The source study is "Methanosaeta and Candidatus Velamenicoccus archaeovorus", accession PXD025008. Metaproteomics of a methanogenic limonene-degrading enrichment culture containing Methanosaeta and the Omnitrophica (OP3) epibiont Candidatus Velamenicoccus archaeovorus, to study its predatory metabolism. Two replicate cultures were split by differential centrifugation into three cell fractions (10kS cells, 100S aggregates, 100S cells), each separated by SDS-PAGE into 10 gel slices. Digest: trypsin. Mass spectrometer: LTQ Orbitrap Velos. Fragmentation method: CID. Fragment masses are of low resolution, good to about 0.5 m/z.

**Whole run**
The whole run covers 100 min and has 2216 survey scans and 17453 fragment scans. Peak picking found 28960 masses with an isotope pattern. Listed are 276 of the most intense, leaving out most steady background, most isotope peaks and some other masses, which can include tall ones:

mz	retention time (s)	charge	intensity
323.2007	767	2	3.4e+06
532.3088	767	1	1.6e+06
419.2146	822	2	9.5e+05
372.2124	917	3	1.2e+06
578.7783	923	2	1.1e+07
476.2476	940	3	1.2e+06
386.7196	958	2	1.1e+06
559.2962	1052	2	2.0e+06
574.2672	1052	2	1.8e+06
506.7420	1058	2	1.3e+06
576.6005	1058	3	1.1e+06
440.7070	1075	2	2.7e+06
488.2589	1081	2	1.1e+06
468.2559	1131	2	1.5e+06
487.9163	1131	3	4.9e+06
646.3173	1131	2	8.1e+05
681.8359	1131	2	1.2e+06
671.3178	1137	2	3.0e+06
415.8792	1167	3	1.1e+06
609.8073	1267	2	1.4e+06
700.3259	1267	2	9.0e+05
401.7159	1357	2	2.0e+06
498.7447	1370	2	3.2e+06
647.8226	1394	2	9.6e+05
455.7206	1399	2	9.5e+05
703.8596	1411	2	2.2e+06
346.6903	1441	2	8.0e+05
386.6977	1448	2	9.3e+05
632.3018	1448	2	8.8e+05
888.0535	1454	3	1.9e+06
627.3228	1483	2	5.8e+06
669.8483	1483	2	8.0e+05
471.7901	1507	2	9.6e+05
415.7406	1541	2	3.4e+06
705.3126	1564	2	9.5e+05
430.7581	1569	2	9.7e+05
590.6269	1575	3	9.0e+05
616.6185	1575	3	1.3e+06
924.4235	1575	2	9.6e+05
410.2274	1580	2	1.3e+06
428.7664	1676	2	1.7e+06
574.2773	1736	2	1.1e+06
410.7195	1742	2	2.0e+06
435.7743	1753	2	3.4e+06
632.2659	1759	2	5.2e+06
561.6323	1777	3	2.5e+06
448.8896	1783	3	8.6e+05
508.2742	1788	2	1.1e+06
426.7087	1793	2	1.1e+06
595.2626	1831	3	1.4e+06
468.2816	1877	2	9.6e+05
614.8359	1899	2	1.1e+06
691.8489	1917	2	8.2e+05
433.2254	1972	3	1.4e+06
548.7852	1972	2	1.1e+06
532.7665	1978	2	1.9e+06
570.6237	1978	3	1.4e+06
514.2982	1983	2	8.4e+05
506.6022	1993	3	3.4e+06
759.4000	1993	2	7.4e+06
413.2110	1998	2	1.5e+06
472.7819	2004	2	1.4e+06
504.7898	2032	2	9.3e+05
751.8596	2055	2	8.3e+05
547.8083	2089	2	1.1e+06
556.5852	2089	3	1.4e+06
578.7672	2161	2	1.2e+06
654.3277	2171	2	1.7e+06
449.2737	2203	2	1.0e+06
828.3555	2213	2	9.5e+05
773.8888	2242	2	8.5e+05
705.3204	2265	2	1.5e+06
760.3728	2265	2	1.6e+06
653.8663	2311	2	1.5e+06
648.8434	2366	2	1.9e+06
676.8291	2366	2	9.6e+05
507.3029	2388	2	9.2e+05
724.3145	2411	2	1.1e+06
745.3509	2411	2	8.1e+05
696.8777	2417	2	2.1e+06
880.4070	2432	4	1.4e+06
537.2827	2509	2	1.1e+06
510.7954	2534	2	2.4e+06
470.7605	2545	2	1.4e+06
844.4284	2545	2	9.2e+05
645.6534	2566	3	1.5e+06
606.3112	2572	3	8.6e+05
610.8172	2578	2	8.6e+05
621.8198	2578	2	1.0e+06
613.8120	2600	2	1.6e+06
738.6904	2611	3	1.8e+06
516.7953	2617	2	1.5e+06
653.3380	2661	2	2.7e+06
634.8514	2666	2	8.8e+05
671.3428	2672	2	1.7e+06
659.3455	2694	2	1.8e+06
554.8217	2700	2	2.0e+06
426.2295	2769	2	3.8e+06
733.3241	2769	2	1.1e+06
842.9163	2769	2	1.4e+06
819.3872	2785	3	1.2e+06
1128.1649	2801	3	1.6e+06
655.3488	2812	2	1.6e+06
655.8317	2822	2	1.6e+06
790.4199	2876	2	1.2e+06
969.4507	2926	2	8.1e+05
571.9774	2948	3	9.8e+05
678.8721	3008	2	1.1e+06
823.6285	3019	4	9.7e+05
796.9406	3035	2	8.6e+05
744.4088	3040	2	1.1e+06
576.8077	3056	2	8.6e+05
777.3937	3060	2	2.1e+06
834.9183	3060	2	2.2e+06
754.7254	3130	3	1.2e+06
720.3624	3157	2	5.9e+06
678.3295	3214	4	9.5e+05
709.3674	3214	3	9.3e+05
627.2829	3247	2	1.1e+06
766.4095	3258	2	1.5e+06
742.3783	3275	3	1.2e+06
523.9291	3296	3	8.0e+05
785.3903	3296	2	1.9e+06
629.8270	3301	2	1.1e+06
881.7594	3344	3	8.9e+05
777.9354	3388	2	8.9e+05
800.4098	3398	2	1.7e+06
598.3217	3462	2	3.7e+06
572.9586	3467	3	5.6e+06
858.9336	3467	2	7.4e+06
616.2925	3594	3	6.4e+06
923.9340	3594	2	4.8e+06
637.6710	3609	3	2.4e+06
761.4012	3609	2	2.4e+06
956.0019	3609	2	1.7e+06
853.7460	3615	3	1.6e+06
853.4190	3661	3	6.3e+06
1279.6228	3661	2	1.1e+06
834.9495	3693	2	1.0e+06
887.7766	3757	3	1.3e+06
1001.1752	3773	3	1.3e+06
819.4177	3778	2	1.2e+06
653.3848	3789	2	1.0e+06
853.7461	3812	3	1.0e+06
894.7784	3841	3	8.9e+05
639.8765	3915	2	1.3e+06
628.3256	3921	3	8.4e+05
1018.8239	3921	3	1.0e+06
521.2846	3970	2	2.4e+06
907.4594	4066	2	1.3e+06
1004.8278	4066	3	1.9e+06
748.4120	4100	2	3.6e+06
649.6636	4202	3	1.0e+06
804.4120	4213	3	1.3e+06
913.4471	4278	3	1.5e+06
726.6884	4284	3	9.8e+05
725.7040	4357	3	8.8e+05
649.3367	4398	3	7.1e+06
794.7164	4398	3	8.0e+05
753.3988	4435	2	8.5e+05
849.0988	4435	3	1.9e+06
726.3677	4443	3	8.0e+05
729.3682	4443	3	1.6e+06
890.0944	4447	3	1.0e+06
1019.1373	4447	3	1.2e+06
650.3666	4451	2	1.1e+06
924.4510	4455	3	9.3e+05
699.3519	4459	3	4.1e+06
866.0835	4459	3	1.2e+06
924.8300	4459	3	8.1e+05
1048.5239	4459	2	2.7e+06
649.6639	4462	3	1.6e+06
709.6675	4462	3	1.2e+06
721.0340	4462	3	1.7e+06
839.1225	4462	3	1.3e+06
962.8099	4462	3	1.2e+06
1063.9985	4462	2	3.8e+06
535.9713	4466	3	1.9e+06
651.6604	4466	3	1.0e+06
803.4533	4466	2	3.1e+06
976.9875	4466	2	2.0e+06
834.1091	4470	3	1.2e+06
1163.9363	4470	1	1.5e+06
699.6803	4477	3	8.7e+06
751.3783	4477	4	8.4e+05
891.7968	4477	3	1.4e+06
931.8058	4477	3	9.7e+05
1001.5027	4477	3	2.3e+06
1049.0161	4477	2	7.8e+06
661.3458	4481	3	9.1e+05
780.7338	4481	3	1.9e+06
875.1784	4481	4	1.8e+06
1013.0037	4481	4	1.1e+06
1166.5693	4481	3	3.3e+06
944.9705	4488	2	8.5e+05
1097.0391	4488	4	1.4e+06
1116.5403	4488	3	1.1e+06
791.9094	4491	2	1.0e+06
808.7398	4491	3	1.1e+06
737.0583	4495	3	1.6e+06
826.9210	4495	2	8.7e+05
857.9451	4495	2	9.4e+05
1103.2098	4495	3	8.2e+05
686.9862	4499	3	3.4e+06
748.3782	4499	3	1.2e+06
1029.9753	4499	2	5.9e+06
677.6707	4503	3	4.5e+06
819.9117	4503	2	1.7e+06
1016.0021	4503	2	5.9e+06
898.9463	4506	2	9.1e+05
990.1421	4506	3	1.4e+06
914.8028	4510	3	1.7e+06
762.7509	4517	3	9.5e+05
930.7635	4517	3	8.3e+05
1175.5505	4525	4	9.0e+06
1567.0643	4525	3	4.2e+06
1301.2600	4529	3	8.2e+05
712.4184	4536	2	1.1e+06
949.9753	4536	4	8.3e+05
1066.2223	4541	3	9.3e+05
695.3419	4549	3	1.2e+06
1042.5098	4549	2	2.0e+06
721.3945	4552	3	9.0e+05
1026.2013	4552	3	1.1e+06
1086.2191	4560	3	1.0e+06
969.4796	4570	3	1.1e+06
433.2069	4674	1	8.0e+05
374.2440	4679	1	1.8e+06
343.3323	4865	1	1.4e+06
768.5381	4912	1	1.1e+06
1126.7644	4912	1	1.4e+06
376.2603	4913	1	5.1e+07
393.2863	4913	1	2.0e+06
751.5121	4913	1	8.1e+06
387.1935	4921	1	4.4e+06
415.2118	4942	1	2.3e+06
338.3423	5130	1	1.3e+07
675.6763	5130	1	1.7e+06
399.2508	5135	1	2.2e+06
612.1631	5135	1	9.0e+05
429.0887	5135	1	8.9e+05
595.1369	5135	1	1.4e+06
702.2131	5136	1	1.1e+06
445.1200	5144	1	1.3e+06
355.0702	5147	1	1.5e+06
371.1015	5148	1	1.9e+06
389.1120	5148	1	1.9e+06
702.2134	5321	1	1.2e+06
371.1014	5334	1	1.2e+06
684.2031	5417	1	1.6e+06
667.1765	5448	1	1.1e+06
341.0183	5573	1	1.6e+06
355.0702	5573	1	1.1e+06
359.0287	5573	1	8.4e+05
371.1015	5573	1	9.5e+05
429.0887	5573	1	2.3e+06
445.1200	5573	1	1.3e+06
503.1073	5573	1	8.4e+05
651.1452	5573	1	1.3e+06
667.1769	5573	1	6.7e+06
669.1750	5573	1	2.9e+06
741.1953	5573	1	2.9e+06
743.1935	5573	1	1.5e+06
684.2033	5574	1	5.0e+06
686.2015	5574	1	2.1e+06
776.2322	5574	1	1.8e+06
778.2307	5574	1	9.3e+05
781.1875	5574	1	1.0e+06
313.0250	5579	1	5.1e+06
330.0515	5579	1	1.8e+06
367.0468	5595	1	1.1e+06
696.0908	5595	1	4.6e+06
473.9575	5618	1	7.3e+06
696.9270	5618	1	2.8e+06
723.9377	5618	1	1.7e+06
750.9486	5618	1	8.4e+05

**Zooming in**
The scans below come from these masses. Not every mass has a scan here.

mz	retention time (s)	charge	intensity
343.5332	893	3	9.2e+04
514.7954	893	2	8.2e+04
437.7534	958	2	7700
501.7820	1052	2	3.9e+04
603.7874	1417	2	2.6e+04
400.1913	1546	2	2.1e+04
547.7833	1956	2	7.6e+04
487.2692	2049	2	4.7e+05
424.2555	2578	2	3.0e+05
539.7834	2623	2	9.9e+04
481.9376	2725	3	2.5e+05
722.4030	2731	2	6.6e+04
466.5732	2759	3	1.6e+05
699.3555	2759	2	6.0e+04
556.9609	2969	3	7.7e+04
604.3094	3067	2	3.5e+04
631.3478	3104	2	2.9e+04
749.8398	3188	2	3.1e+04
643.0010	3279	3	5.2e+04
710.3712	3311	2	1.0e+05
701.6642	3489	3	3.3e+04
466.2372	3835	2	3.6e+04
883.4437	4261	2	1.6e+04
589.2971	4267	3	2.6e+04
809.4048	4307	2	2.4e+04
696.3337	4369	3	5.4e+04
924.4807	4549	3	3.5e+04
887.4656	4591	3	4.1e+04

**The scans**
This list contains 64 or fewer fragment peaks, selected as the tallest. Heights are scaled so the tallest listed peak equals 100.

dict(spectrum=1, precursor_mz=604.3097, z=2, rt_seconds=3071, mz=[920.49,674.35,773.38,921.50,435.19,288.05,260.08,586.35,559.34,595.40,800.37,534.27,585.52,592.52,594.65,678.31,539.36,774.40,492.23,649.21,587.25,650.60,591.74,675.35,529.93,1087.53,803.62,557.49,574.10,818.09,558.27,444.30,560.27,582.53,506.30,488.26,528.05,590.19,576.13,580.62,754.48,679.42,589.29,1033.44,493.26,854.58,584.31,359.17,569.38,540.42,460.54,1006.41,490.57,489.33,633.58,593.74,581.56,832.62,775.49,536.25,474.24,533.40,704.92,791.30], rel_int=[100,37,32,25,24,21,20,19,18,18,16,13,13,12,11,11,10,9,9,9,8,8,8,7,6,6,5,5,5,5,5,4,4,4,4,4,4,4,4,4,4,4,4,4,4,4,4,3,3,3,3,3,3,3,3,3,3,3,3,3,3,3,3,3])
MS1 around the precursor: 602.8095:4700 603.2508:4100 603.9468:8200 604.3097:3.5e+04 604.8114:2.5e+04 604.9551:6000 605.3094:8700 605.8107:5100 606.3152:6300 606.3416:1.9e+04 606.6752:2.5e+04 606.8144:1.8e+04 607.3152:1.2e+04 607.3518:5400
Fragment matches: 444.30 = y4, 559.34 = y5 +N(+0.98), 674.35 = y6 +D, 773.38 = y7 +V, 920.49 = y8 +F, 288.05 = b2 +C(+71.04)I, 435.19 = b3 +F, 534.27 = b4 +V, 649.21 = b5 +D, 260.08 = a2, 506.30 = a4, 595.40 = precursor-H2O²⁺, 560.27 = y5 M+1, 675.35 = y6 M+1, 774.40 = y7 M+1, 921.50 = y8 M+1
Possible peptides:
#1 C(+71.04)IFVDN(+0.98)GLVR (confidence 0.95)

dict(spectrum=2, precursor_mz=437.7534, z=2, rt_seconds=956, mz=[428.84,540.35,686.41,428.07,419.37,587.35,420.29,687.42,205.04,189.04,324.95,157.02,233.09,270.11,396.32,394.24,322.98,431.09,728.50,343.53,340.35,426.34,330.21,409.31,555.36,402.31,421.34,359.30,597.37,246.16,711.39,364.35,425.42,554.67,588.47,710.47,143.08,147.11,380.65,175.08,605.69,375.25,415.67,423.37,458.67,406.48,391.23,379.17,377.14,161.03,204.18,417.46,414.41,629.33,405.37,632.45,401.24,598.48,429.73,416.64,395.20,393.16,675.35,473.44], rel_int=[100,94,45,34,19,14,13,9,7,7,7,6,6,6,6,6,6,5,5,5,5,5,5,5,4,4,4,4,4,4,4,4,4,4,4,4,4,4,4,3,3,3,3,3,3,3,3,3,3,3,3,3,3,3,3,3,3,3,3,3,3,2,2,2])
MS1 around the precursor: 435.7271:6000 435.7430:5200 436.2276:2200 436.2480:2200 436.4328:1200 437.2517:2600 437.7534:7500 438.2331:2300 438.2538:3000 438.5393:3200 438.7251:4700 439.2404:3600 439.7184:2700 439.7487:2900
Fragment matches: 147.11 = y1 +K, 246.16 = y2 +V, 359.30 = y3 +I, 587.35 = y5 +NN, 686.41 = y6 +V, 189.04 = b2 +ST, 402.31 = b4 +VN, 629.33 = b6 +NI, 728.50 = b7 +V, 270.11 = b3-H2O, 710.47 = b7-H2O, 711.39 = b7-NH3, 161.03 = a2, 428.84 = precursor-H2O²⁺, 588.47 = y5 M+1, 687.42 = y6 M+1
Possible peptides:
#1 STVNNIVK (confidence 0.99)

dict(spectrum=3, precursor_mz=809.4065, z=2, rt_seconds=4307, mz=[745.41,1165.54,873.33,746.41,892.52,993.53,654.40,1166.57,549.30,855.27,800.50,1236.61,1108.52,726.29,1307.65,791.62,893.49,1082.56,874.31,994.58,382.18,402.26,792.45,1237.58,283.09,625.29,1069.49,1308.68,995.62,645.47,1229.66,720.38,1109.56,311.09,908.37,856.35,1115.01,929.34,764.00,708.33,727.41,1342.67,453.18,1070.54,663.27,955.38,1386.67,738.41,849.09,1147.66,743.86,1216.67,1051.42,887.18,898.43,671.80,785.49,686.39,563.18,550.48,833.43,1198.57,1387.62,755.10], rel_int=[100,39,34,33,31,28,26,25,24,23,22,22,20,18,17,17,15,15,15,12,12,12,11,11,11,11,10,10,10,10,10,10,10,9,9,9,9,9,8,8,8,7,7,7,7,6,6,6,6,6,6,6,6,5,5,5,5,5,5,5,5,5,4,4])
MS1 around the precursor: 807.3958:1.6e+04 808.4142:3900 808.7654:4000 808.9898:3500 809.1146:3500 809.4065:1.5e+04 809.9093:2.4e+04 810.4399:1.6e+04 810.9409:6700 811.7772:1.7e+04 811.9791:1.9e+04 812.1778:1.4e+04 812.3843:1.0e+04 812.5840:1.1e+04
Fragment matches: 402.26 = y4, 549.30 = y5 +F, 745.41 = y7 +PV, 892.52 = y8 +F, 993.53 = y9 +T, 1108.52 = y10 +D, 1165.54 = y11 +G, 1236.61 = y12 +A, 1307.65 = y13 +A, 654.40 = y13²⁺, 311.09 = b2 +YF, 382.18 = b3 +A, 453.18 = b4 +A, 625.29 = b6 +GD, 726.29 = b7 +T, 873.33 = b8 +F, 1069.49 = b10 +PV, 1216.67 = b11 +F, 1386.67 = b13 +GL, 1147.66 = y11-H2O, 645.47 = y13-H2O²⁺, 708.33 = b7-H2O, 855.27 = b8-H2O, 1051.42 = b10-H2O, 1198.57 = b11-H2O, 283.09 = a2, 800.50 = precursor-H2O²⁺, 550.48 = y5 M+1, 746.41 = y7 M+1, 856.35 = b8-H2O M+1, 874.31 = b8 M+1, 893.49 = y8 M+1, 994.58 = y9 M+1, 1070.54 = b10 M+1, 1109.56 = y10 M+1, 1166.57 = y11 M+1, 1237.58 = y12 M+1, 1308.68 = y13 M+1, 1387.62 = b13 M+1
Possible peptides:
#1 YFAAGDTFPVFGLGR (confidence 0.99)

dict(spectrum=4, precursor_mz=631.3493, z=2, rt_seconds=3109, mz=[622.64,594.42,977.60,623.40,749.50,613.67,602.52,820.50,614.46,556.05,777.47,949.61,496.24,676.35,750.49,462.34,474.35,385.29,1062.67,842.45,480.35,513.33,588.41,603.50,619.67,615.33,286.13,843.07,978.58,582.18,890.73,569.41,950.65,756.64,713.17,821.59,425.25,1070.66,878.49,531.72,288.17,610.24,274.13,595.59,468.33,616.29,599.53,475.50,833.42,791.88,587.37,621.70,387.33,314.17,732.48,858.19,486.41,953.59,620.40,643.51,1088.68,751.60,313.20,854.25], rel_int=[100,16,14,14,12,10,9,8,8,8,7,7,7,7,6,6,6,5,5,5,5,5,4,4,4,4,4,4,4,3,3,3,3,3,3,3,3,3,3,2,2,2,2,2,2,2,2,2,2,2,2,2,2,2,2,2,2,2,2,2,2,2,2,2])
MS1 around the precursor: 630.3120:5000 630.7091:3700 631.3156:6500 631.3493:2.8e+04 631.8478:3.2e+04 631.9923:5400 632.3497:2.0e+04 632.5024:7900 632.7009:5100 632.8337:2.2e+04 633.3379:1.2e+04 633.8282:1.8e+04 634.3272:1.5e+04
Fragment matches: 274.13 = y2 +VR, 387.33 = y3 +L, 474.35 = y4 +S, 602.52 = y5 +Q, 749.50 = y6 +F, 820.50 = y7 +A, 949.61 = y8 +E, 1062.67 = y9 +I, 313.20 = b3 +QAI, 513.33 = b5 +EA, 425.25 = b4-NH3, 496.24 = b5-NH3, 1070.66 = b10-NH3, 622.64 = precursor-H2O²⁺, 603.50 = y5 M+1, 750.49 = y6 M+1, 821.59 = y7 M+1, 950.65 = y8 M+1
Possible peptides:
#1 QAIEAFQSLVR (confidence 0.99)

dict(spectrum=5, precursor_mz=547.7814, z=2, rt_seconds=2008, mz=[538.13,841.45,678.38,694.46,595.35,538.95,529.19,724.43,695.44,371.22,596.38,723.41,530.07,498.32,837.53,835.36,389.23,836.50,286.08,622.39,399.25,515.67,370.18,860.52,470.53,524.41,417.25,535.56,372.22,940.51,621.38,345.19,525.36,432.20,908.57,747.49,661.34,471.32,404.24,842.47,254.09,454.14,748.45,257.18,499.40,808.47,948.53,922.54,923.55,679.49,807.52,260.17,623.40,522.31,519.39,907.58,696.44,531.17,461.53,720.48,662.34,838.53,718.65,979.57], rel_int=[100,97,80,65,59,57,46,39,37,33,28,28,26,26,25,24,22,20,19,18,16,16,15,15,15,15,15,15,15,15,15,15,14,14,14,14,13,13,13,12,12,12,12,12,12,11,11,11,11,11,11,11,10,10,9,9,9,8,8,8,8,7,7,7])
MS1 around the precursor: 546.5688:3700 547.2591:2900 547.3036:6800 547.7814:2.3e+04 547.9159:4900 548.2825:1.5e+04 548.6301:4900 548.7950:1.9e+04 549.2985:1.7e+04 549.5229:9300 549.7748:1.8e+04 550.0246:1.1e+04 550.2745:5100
Fragment matches: 260.17 = y2 +LK, 522.31 = y4 +M(+15.99)D, 621.38 = y5 +V, 678.38 = y6 +G, 841.45 = y7 +Y, 940.51 = y8 +V, 519.39 = y9²⁺ +P, 254.09 = b3 +GPV, 417.25 = b4 +Y, 720.48 = b7 +GVM(+15.99), 835.36 = b8 +D, 948.53 = b9 +L, 661.34 = y6-NH3, 922.54 = y8-H2O, 399.25 = b4-H2O, 389.23 = a4, 679.49 = y6 M+1, 842.47 = y7 M+1
Possible peptides:
#1 GPVYGVM(+15.99)DLK (confidence 0.99)

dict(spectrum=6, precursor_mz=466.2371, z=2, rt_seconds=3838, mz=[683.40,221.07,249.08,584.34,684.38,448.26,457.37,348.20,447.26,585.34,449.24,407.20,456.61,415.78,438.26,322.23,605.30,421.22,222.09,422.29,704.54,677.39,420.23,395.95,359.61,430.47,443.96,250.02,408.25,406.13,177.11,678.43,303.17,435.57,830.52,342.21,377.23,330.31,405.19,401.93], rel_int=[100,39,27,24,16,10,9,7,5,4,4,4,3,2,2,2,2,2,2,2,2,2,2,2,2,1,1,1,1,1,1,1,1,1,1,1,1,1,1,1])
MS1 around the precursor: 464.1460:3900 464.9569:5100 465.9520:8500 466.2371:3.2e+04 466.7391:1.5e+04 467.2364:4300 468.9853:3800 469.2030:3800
Fragment matches: 322.23 = y2 +FR, 584.34 = y4 +DF, 683.40 = y5 +V, 415.78 = y6²⁺ +F, 249.08 = b2 +TF, 348.20 = b3 +V, 221.07 = a2, 457.37 = precursor-H2O²⁺, 585.34 = y4 M+1, 684.38 = y5 M+1
Possible peptides:
#1 TFVDFFR (confidence 0.98)

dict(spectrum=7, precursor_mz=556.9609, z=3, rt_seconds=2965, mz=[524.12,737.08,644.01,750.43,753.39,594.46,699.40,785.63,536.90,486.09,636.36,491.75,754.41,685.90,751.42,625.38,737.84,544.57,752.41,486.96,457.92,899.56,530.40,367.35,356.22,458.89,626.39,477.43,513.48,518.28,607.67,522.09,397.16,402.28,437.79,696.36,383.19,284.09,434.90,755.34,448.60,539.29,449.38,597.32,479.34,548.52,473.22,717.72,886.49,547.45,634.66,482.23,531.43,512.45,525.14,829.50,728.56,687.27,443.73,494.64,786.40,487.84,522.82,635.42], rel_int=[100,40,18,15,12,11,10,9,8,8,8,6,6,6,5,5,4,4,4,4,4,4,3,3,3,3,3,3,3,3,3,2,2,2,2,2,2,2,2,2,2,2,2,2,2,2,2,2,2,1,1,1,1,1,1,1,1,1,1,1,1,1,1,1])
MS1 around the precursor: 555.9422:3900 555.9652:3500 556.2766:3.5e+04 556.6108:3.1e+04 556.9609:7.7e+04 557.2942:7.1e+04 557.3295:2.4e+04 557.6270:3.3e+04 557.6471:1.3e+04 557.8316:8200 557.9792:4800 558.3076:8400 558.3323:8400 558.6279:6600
Fragment matches: 402.28 = y3 +INR, 530.40 = y4 +Q, 536.90 = y9²⁺, 594.46 = y10²⁺ +D, 644.01 = y11²⁺ +V, 737.08 = y12²⁺ +W, 785.63 = y13²⁺ +P, 524.12 = y13³⁺, 383.19 = b3 +VPW, 531.43 = y4 M+1
Possible peptides:
#1 VPWVDDKGEIQINR (confidence 0.99)

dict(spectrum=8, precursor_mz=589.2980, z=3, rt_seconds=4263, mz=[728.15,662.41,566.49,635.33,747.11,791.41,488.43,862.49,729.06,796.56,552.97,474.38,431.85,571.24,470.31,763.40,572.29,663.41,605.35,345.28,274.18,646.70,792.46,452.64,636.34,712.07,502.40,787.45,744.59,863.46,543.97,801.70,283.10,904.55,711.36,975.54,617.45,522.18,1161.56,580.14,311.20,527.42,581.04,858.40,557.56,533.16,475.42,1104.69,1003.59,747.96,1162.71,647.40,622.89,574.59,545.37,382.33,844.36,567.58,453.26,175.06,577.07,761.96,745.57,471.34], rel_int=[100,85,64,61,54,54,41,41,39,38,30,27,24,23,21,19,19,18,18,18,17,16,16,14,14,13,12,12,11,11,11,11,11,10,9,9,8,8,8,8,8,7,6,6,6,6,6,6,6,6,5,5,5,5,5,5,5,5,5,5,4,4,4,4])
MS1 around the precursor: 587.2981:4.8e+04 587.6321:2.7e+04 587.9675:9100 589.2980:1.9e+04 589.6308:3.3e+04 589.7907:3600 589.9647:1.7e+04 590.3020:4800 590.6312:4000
Fragment matches: 175.06 = y1 +R, 274.18 = y2 +V, 345.28 = y3 +A, 474.38 = y4 +E, 605.35 = y5 +M, 662.41 = y6 +G, 791.41 = y7 +E, 904.55 = y8 +L, 452.64 = y8²⁺, 1003.59 = y9 +V, 502.40 = y9²⁺, 566.49 = y10²⁺ +Q, 622.89 = y11²⁺ +I, 744.59 = y14²⁺ +ATA, 522.18 = b5, 635.33 = b6 +I, 763.40 = b7 +Q, 862.49 = b8 +V, 431.85 = b8²⁺, 975.54 = b9 +L, 488.43 = b9²⁺, 1104.69 = b10 +E, 552.97 = b10²⁺, 1161.56 = b11 +G, 646.70 = b12²⁺ +M, 711.36 = b13²⁺ +E, 747.11 = b14²⁺ +A, 796.56 = b15²⁺ +V, 543.97 = b10-H2O²⁺, 787.45 = b15-H2O²⁺, 475.42 = y4 M+1, 636.34 = b6 M+1, 663.41 = y6 M+1, 792.46 = y7 M+1, 863.46 = b8 M+1, 1162.71 = b11 M+1
Possible peptides:
#1 YDATAIQVLEGMEAVR (confidence 0.99)

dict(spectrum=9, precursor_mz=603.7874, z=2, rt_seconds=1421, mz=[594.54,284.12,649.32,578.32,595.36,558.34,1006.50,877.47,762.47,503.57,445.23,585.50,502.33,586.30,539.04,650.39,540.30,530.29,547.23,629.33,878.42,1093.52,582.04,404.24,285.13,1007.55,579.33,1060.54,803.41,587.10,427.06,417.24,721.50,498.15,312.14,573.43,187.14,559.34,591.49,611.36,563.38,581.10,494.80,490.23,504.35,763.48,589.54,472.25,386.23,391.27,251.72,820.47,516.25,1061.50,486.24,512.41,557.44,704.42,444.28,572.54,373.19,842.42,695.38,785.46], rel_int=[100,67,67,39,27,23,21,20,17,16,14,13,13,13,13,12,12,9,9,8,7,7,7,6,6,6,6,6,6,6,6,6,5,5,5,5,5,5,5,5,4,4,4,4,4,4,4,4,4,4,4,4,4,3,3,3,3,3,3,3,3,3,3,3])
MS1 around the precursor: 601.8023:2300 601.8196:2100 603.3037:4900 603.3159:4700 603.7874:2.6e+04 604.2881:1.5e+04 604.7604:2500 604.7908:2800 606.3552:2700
Fragment matches: 404.24 = y3 +EQK, 578.32 = y4 +C(+71.04), 649.32 = y5 +A, 762.47 = y6 +I, 877.47 = y7 +D, 1006.50 = y8 +E, 1093.52 = y9 +S, 547.23 = y9²⁺, 445.23 = b4, 558.34 = b5 +I, 629.33 = b6 +A, 803.41 = b7 +C(+71.04), 1060.54 = b9 +EQ, 386.23 = y3-H2O, 312.14 = b3-H2O, 540.30 = b5-H2O, 611.36 = b6-H2O, 785.46 = b7-H2O, 417.24 = a4, 530.29 = a5, 594.54 = precursor-H2O²⁺, 559.34 = b5 M+1, 579.33 = y4 M+1, 650.39 = y5 M+1, 763.48 = y6 M+1, 878.42 = y7 M+1, 1007.55 = y8 M+1, 1061.50 = b9 M+1
Possible peptides:
#1 LSEDIAC(+71.04)EQK (confidence 0.99)

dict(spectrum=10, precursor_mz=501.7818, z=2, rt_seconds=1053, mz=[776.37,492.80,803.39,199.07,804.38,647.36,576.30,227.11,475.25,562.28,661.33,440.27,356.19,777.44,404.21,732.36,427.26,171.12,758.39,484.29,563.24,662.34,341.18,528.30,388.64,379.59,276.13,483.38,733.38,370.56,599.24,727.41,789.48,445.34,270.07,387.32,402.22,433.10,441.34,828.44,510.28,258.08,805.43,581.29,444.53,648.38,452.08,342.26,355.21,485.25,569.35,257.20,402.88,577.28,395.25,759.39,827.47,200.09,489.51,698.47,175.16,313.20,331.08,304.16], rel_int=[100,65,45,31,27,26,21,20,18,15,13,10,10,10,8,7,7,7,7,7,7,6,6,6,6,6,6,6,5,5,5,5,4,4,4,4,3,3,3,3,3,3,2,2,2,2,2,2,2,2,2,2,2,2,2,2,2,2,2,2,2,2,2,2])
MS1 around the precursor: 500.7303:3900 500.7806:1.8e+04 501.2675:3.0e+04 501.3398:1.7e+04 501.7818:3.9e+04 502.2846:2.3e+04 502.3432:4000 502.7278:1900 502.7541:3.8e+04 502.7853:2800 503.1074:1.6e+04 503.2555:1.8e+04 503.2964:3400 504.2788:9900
Fragment matches: 276.13 = y2 +TR, 404.21 = y3 +Q, 475.25 = y4 +A, 576.30 = y5 +T, 647.36 = y6 +A, 776.37 = y7 +E, 388.64 = y7²⁺, 227.11 = b2 +LI, 356.19 = b3 +E, 427.26 = b4 +A, 528.30 = b5 +T, 599.24 = b6 +A, 727.41 = b7 +Q, 828.44 = b8 +T, 258.08 = y2-H2O, 758.39 = y7-H2O, 510.28 = b5-H2O, 581.29 = b6-H2O, 199.07 = a2, 492.80 = precursor-H2O²⁺, 577.28 = y5 M+1, 648.38 = y6 M+1, 777.44 = y7 M+1
Possible peptides:
#1 LIEATAQTR (confidence 0.99)

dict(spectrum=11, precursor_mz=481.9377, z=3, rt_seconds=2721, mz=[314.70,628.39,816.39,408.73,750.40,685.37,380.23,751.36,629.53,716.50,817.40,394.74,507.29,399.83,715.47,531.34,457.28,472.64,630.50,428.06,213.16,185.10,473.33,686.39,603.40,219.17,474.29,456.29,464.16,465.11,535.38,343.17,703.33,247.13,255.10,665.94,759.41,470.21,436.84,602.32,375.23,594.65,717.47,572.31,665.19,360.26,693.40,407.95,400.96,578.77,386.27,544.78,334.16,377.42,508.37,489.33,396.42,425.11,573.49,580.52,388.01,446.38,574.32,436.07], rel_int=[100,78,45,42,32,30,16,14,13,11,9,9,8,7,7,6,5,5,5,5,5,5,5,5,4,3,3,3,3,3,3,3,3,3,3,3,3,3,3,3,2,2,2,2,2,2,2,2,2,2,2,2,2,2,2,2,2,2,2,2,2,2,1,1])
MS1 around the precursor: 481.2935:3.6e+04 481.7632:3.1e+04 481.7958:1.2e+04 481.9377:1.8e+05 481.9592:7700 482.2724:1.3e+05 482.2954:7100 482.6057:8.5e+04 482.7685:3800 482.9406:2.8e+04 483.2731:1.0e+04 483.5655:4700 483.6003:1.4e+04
Fragment matches: 375.23 = y3 +SIR, 531.34 = y5 +GV, 628.39 = y6 +P, 314.70 = y6²⁺, 759.41 = y7 +M, 380.23 = y7²⁺, 436.84 = y8²⁺ +L, 572.31 = b5, 685.37 = b6 +L, 343.17 = b6²⁺, 816.39 = b7 +M, 408.73 = b7²⁺, 456.29 = y4-H2O, 629.53 = y6 M+1, 686.39 = b6 M+1, 817.40 = b7 M+1
Possible peptides:
#1 NKDITLMPGVSIR (confidence 0.99)

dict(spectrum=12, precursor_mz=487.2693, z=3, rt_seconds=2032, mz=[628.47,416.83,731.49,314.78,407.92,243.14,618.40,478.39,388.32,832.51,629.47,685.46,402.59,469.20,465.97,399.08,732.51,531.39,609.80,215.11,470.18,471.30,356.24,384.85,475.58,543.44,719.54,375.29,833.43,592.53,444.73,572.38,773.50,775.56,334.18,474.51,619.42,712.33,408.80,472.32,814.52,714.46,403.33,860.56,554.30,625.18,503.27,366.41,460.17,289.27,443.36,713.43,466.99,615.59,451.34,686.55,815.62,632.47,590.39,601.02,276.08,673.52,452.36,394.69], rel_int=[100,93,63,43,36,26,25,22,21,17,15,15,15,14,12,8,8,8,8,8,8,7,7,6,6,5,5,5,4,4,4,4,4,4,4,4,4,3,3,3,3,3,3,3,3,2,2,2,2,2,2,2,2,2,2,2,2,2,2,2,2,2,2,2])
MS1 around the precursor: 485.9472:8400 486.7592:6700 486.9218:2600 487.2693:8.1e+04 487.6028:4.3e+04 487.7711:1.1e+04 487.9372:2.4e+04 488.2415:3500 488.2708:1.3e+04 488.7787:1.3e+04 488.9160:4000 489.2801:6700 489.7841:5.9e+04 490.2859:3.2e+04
Relative to scan 11, the neutral mass is about 15.99 Da heavier. Shared peaks include that scan's b5, b6, y3, y5, y6 and y6²⁺. Moved by the same mass, divided by the ion's charge: scan 11's b7 to 832.51, b7²⁺ to 416.83, y7 to 775.56, y7²⁺ to 388.32, y8²⁺ to 444.73.
Fragment matches: 375.29 = y3 +SIR, 474.51 = y4 +V, 531.39 = y5 +G, 628.47 = y6 +P, 314.78 = y6²⁺, 775.56 = y7 +M(+15.99), 388.32 = y7²⁺, 444.73 = y8²⁺ +L, 243.14 = b2 +NK, 572.38 = b5 +DIT, 685.46 = b6 +L, 832.51 = b7 +M(+15.99), 416.83 = b7²⁺, 554.30 = b5-H2O, 814.52 = b7-H2O, 407.92 = b7-H2O²⁺, 629.47 = y6 M+1, 686.55 = b6 M+1, 815.62 = b7-H2O M+1, 833.43 = b7 M+1
Possible peptides:
#1 NKDITLM(+15.99)PGVSIR (confidence 0.99)

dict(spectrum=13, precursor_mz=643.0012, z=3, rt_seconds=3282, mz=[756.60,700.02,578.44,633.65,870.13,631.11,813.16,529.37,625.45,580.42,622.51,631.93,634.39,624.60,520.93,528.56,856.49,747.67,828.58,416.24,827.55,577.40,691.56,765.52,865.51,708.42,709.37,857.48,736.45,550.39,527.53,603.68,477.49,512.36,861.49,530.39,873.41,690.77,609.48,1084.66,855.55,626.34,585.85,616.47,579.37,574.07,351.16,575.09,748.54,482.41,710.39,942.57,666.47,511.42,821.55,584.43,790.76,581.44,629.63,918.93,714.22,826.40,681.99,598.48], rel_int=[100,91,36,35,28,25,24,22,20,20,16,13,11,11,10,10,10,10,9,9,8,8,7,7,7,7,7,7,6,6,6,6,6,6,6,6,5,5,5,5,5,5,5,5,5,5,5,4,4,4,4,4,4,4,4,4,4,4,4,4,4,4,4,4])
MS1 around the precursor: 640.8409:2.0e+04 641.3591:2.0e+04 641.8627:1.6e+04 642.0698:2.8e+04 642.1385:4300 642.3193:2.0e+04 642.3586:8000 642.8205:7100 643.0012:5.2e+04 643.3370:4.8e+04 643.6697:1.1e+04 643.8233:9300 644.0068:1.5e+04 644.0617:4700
Fragment matches: 666.47 = y6, 477.49 = y9²⁺ +SSL, 520.93 = y10²⁺ +S, 578.44 = y11²⁺ +N(+0.98), 756.60 = y14²⁺ +LNE, 813.16 = y15²⁺ +L, 870.13 = y16²⁺ +N, 580.42 = y16³⁺, 416.24 = b4, 625.45 = b6-H2O, 622.51 = b12-H2O²⁺, 529.37 = y5 or b5, 700.02 = y13²⁺ or b13²⁺
Possible peptides:
#1 TSNLLNEN(+0.98)SSSLHGLLAR (confidence 0.70)
#2 TSNLLN(+0.98)ENSSSLHGLLAR (confidence 0.20)

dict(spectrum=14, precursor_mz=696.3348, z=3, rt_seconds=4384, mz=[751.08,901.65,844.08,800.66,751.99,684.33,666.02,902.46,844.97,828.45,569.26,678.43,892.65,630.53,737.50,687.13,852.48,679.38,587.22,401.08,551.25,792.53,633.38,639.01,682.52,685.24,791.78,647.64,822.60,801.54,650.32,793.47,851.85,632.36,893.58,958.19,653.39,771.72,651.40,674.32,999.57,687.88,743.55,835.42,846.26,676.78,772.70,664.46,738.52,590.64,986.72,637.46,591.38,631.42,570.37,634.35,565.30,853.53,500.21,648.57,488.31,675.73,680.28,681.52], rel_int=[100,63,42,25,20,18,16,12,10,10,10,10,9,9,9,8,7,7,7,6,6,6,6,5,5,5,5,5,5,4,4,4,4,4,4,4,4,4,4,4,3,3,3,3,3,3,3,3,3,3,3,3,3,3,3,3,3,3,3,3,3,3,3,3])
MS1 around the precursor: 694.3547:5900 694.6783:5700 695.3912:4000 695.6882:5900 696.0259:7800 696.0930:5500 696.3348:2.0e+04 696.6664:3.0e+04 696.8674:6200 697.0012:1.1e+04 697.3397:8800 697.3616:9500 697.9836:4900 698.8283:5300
Fragment matches: 650.32 = y5, 737.50 = y6 +S, 852.48 = y7 +D, 999.57 = y8 +F, 630.53 = y10²⁺ +ME, 666.02 = y11²⁺ +A, 751.08 = y13²⁺ +IG, 800.66 = y14²⁺ +V, 844.08 = y15²⁺ +S, 901.65 = y16²⁺ +D, 488.31 = b5, 587.22 = b6 +V, 828.45 = b9 +IGA, 892.65 = y16-H2O²⁺, 569.26 = b6-H2O, 738.52 = y6 M+1, 853.53 = y7 M+1
Possible peptides:
#1 N(+0.98)GLDSVIGAMEFDSPQHLR (confidence 0.95)

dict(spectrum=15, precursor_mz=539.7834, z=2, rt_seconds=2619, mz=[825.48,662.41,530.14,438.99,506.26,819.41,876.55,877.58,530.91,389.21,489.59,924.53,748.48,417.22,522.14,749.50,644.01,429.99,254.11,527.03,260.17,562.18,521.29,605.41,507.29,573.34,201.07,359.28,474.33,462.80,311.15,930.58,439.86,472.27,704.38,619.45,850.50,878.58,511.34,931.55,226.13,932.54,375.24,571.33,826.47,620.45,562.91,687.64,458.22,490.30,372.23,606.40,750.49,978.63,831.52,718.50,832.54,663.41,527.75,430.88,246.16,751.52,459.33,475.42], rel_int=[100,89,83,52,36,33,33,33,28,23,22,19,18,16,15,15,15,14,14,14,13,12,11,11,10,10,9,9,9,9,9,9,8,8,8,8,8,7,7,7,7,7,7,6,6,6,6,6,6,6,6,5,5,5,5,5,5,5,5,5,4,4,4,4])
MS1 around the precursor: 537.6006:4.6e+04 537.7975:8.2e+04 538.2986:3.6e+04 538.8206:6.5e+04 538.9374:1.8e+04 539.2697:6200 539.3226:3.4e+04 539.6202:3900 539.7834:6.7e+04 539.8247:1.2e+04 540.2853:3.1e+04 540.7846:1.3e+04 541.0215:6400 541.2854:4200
Against scan 5, the neutral mass is about 16.00 Da lighter. The peaks in common include that scan's b3, b4 and y2. Moved by the same mass: that scan's b7 to 704.38, b8 to 819.41, b9 to 932.54, y4 to 506.26, y5 to 605.41.
Fragment matches: 260.17 = y2 +LK, 375.24 = y3 +D, 506.26 = y4 +M, 605.41 = y5 +V, 662.41 = y6 +G, 825.48 = y7 +Y, 924.53 = y8 +V, 462.80 = y8²⁺, 511.34 = y9²⁺ +P, 254.11 = b3 +GPV, 417.22 = b4 +Y, 474.33 = b5 +G, 573.34 = b6 +V, 704.38 = b7 +M, 819.41 = b8 +D, 932.54 = b9 +L, 226.13 = a3, 389.21 = a4, 475.42 = b5 M+1, 507.29 = y4 M+1, 606.40 = y5 M+1, 663.41 = y6 M+1, 826.47 = y7 M+1
Possible peptides:
#1 GPVYGVMDLK (confidence 0.99)

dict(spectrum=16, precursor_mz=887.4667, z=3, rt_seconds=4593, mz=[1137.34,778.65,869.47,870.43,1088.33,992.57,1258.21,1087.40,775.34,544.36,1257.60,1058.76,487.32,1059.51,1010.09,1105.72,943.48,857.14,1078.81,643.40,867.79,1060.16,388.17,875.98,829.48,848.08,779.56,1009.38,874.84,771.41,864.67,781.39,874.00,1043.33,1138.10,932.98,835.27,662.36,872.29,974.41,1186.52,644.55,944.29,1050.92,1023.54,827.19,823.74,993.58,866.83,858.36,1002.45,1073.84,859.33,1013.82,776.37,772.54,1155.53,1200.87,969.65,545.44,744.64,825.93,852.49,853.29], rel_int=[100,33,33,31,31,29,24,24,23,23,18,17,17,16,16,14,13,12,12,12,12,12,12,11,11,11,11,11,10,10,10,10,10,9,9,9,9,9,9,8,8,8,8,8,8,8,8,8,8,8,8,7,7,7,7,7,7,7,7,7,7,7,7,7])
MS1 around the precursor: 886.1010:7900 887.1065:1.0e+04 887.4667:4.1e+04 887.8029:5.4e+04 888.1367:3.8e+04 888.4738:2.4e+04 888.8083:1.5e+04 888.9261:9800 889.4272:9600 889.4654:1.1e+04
Fragment matches: 388.17 = y3 +QIK, 487.32 = y4 +V, 544.36 = y5 +G, 643.40 = y6 +V, 829.48 = y8 +DA, 992.57 = y9 +Y, 1105.72 = y10 +I, 943.48 = y19²⁺, 662.36 = b7, 775.34 = b8 +L, 872.29 = b9 +P, 1186.52 = b13, 778.65 = b17²⁺, 1009.38 = b21²⁺, 1137.34 = b24²⁺ +VGV, 1257.60 = b26²⁺ +QI, 825.93 = b18-H2O²⁺, 545.44 = y5 M+1, 776.37 = b8 M+1, 993.58 = y9 M+1
Possible peptides:
#1 GM(+15.99)GEASLLPTAAAIANAIYDAVGVQIK (confidence 0.90)

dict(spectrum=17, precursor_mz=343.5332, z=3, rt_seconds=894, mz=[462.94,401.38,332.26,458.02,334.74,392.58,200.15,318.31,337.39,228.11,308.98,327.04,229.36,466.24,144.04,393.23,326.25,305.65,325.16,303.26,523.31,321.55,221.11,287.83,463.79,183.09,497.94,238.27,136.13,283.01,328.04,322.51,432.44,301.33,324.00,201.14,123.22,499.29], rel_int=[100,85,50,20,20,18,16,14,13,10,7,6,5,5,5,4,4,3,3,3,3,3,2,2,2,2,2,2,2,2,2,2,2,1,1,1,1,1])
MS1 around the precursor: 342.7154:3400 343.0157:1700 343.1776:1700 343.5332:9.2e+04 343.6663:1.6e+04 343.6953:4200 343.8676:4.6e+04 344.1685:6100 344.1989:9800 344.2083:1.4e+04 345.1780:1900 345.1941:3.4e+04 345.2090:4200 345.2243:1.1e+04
Fragment matches: 303.26 = y2 +KR, 238.27 = y4²⁺ +GD, 287.83 = y5²⁺ +V, 337.39 = y6²⁺ +V, 401.38 = y7²⁺ +Q, 458.02 = y8²⁺ +L, 200.15 = a2, 228.11 = b2 or b4²⁺, 392.58 = y7-H2O²⁺ or y7-NH3²⁺
Possible peptides:
#1 NLQVVGDKR (confidence 0.98)

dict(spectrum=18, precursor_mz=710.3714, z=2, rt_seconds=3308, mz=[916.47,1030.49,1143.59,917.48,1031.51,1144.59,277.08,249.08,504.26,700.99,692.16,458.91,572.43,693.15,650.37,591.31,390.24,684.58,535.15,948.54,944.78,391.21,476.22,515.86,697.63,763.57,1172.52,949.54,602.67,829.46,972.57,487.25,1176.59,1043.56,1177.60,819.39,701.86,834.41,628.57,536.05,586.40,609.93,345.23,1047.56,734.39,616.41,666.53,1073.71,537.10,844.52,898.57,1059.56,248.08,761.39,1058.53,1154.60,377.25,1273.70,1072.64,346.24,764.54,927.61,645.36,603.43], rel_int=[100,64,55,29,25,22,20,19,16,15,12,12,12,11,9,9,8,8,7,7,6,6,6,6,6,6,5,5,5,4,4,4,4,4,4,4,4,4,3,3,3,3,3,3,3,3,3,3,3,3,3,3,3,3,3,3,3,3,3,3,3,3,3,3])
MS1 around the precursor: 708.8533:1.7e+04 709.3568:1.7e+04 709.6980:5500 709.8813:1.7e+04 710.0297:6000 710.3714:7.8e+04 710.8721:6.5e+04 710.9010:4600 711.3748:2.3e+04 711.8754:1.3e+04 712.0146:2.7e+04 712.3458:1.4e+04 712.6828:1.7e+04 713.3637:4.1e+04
Fragment matches: 248.08 = y2 +TK, 377.25 = y3 +E, 476.22 = y4 +V, 591.31 = y5 +D, 819.39 = y7 +LD, 916.47 = y8 +P, 458.91 = y8²⁺, 1030.49 = y9 +N, 515.86 = y9²⁺, 1143.59 = y10 +I, 572.43 = y10²⁺, 277.08 = b2 +YI, 390.24 = b3 +I, 504.26 = b4 +N, 829.46 = b7 +PLD, 1043.56 = b9 +DV, 1172.52 = b10 +E, 1273.70 = b11 +T, 487.25 = b4-NH3, 1154.60 = b10-H2O, 249.08 = a2, 917.48 = y8 M+1, 1031.51 = y9 M+1, 1144.59 = y10 M+1
Possible peptides:
#1 YIINPLDDVETK (confidence 0.99)

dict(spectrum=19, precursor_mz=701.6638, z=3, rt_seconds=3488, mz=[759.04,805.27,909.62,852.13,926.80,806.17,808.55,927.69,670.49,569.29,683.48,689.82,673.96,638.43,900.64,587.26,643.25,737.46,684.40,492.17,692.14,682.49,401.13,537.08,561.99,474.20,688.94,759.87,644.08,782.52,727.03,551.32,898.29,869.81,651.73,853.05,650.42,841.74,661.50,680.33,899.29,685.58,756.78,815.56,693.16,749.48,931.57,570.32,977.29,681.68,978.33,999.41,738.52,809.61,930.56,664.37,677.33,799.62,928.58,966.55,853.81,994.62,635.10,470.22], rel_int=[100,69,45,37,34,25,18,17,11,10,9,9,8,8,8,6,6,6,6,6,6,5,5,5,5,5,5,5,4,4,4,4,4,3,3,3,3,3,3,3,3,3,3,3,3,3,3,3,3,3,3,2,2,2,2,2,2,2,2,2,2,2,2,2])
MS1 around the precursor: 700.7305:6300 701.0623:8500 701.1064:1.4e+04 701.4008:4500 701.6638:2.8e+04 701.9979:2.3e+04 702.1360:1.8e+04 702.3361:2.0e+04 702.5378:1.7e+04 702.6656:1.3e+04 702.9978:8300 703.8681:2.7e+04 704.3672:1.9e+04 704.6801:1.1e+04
Relative to scan 14, this peptide measures about 15.99 Da heavier. Shared peaks include scan 14's b6, y5, y6 and y8. Moved by the same mass, divided by the ion's charge: that scan's y11²⁺ to 673.96, y13²⁺ to 759.04, y14²⁺ to 808.55, y15²⁺ to 852.13, y16²⁺ to 909.62.
Fragment matches: 650.42 = y5, 737.46 = y6 +S, 999.41 = y8 +FD, 673.96 = y11²⁺ +AM(+15.99)E, 759.04 = y13²⁺ +IG, 808.55 = y14²⁺ +V, 852.13 = y15²⁺ +S, 909.62 = y16²⁺ +D, 401.13 = b4, 587.26 = b6 +SV, 569.29 = b6-H2O, 683.48 = b7-NH3 or b13²⁺, 738.52 = y6 M+1
Possible peptides:
#1 N(+0.98)GLDSVIGAM(+15.99)EFDSPQHLR (confidence 0.95)

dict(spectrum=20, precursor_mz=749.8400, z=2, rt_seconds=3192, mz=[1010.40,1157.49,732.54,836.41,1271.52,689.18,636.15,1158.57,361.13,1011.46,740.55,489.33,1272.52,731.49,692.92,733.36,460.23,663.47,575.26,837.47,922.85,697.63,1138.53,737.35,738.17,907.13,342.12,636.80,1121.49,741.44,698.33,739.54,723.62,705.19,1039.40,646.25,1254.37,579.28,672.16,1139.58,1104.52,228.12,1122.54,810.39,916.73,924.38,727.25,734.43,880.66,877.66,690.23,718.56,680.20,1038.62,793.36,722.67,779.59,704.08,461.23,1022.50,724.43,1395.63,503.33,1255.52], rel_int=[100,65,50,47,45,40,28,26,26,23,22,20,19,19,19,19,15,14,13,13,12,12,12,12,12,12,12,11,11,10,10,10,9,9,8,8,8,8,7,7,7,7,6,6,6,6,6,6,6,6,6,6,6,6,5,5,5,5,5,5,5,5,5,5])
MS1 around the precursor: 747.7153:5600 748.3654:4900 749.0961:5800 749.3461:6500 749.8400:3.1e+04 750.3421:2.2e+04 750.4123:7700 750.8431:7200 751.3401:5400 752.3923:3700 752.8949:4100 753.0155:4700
Fragment matches: 361.13 = y3 +GER, 460.23 = y4 +V, 575.26 = y5 +D, 689.18 = y6 +N, 836.41 = y7 +F, 1010.40 = y8 +C(+71.04), 1157.49 = y9 +F, 579.28 = y9²⁺, 1271.52 = y10 +N, 692.92 = y11²⁺ +L, 228.12 = b2 +NL, 342.12 = b3 +N, 489.33 = b4 +F, 663.47 = b5 +C(+71.04), 810.39 = b6 +F, 924.38 = b7 +N, 1039.40 = b8 +D, 1138.53 = b9 +V, 646.25 = b5-NH3, 793.36 = b6-NH3, 1022.50 = b8-NH3, 1121.49 = b9-NH3, 690.23 = y6 M+1, 837.47 = y7 M+1, 1011.46 = y8 M+1, 1122.54 = b9-NH3 M+1, 1158.57 = y9 M+1, 1272.52 = y10 M+1
Possible peptides:
#1 NLNFC(+71.04)FNDVGER (confidence 0.99)

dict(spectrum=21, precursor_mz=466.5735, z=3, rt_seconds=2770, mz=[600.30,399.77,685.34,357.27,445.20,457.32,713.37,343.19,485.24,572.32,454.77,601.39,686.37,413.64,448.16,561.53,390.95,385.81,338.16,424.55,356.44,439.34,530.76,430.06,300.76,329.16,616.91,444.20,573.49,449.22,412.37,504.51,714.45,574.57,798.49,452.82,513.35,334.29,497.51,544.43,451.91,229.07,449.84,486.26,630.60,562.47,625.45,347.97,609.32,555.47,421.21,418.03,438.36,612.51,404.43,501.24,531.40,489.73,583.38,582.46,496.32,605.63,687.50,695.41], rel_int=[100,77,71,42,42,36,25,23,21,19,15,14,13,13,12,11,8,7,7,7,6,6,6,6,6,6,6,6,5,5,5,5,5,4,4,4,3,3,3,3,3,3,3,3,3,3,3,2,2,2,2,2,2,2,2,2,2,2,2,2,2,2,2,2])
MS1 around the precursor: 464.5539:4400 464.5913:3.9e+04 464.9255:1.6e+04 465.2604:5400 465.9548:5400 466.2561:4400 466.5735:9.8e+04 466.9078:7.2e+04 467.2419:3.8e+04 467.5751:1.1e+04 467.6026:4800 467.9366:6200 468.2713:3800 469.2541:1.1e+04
Fragment matches: 338.16 = y2 +YR, 485.24 = y3 +F, 600.30 = y4 +D, 713.37 = y5 +I, 357.27 = y5²⁺, 413.64 = y6²⁺ +L, 501.24 = b4, 572.32 = b5 +A, 685.34 = b6 +L, 343.19 = b6²⁺, 798.49 = b7 +I, 399.77 = b7²⁺, 457.32 = b8²⁺ +D, 530.76 = b9²⁺ +F, 448.16 = b8-H2O²⁺, 486.26 = y3 M+1, 573.49 = b5 M+1, 601.39 = y4 M+1, 686.37 = b6 M+1, 714.45 = y5 M+1
Possible peptides:
#1 NKEEALIDFYR (confidence 0.99)

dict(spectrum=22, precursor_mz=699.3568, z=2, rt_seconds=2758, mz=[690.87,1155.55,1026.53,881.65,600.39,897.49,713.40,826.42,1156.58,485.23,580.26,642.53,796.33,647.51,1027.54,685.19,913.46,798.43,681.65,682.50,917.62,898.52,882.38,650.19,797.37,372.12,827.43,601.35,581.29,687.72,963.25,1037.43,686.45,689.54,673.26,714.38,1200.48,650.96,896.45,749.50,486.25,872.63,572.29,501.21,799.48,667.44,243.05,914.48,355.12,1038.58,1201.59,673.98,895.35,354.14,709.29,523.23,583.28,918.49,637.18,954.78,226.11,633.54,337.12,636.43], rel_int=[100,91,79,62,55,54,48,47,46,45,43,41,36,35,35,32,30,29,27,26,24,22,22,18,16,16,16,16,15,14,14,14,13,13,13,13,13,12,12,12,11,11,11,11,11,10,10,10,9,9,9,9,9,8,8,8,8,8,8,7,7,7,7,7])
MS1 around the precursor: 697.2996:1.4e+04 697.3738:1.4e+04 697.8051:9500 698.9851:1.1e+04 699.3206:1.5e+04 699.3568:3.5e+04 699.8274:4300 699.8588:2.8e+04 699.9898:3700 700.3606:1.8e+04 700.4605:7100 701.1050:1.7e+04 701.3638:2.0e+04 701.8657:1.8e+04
Same neutral mass as scan 21, at another charge and at about the same time. Recurring here: that scan's b4, b5, b7, y3, y4 and y5.
Fragment matches: 485.23 = y3 +FYR, 600.39 = y4 +D, 713.40 = y5 +I, 826.42 = y6 +L, 897.49 = y7 +A, 1026.53 = y8 +E, 1155.55 = y9 +E, 642.53 = y10²⁺ +K, 243.05 = b2 +NK, 372.12 = b3 +E, 501.21 = b4 +E, 572.29 = b5 +A, 798.43 = b7 +LI, 913.46 = b8 +D, 583.28 = y4-NH3, 633.54 = y10-H2O²⁺, 226.11 = b2-NH3, 354.14 = b3-H2O, 355.12 = b3-NH3, 895.35 = b8-H2O, 896.45 = b8-NH3, 486.25 = y3 M+1, 601.35 = y4 M+1, 714.38 = y5 M+1, 799.48 = b7 M+1, 827.43 = y6 M+1, 898.52 = y7 M+1, 914.48 = b8 M+1, 1027.54 = y8 M+1, 1156.58 = y9 M+1
Possible peptides:
#1 NKEEALIDFYR (confidence 0.99)

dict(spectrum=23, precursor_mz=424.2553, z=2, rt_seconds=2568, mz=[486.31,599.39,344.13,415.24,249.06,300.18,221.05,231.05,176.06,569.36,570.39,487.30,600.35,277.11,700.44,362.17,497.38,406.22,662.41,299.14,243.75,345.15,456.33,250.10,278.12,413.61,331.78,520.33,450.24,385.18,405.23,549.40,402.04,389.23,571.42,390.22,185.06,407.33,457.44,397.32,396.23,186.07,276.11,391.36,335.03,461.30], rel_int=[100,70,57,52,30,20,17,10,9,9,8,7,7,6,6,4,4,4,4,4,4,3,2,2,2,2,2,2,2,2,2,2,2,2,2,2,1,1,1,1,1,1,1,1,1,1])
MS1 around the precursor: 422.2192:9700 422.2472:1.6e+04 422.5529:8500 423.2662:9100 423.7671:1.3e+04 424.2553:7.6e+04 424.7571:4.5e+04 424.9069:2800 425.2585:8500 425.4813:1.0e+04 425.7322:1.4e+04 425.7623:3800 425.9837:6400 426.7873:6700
Fragment matches: 486.31 = y4, 243.75 = y4²⁺, 599.39 = y5 +L, 300.18 = y5²⁺, 700.44 = y6 +T, 249.06 = b2 +FT, 362.17 = b3 +L, 231.05 = b2-H2O, 344.13 = b3-H2O, 221.05 = a2, 415.24 = precursor-H2O²⁺, 487.30 = y4 M+1, 600.35 = y5 M+1
Possible peptides:
#1 FTLPITR (confidence 0.99)

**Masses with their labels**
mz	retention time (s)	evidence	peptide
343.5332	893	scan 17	NLQVVGDKR
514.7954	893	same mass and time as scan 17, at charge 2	NLQVVGDKR
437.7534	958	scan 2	STVNNIVK
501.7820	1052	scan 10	LIEATAQTR
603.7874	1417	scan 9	LSEDIAC(+71.04)EQK
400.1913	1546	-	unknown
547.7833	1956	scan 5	GPVYGVM(+15.99)DLK
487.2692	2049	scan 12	NKDITLM(+15.99)PGVSIR
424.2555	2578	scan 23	FTLPITR
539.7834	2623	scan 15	GPVYGVMDLK
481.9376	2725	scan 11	NKDITLMPGVSIR
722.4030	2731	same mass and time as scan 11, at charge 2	NKDITLMPGVSIR
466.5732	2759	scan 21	NKEEALIDFYR
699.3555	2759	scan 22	NKEEALIDFYR
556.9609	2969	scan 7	VPWVDDKGEIQINR
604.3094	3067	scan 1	C(+71.04)IFVDN(+0.98)GLVR
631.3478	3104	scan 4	QAIEAFQSLVR
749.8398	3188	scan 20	NLNFC(+71.04)FNDVGER
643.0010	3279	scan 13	TSNLLNEN(+0.98)SSSLHGLLAR (site uncertain)
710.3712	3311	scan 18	YIINPLDDVETK
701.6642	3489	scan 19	N(+0.98)GLDSVIGAM(+15.99)EFDSPQHLR
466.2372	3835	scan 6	TFVDFFR
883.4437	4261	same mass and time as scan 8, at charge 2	YDATAIQVLEGMEAVR
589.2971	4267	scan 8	YDATAIQVLEGMEAVR
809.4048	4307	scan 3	YFAAGDTFPVFGLGR
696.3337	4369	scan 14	N(+0.98)GLDSVIGAMEFDSPQHLR
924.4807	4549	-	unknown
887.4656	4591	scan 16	GM(+15.99)GEASLLPTAAAIANAIYDAVGVQIK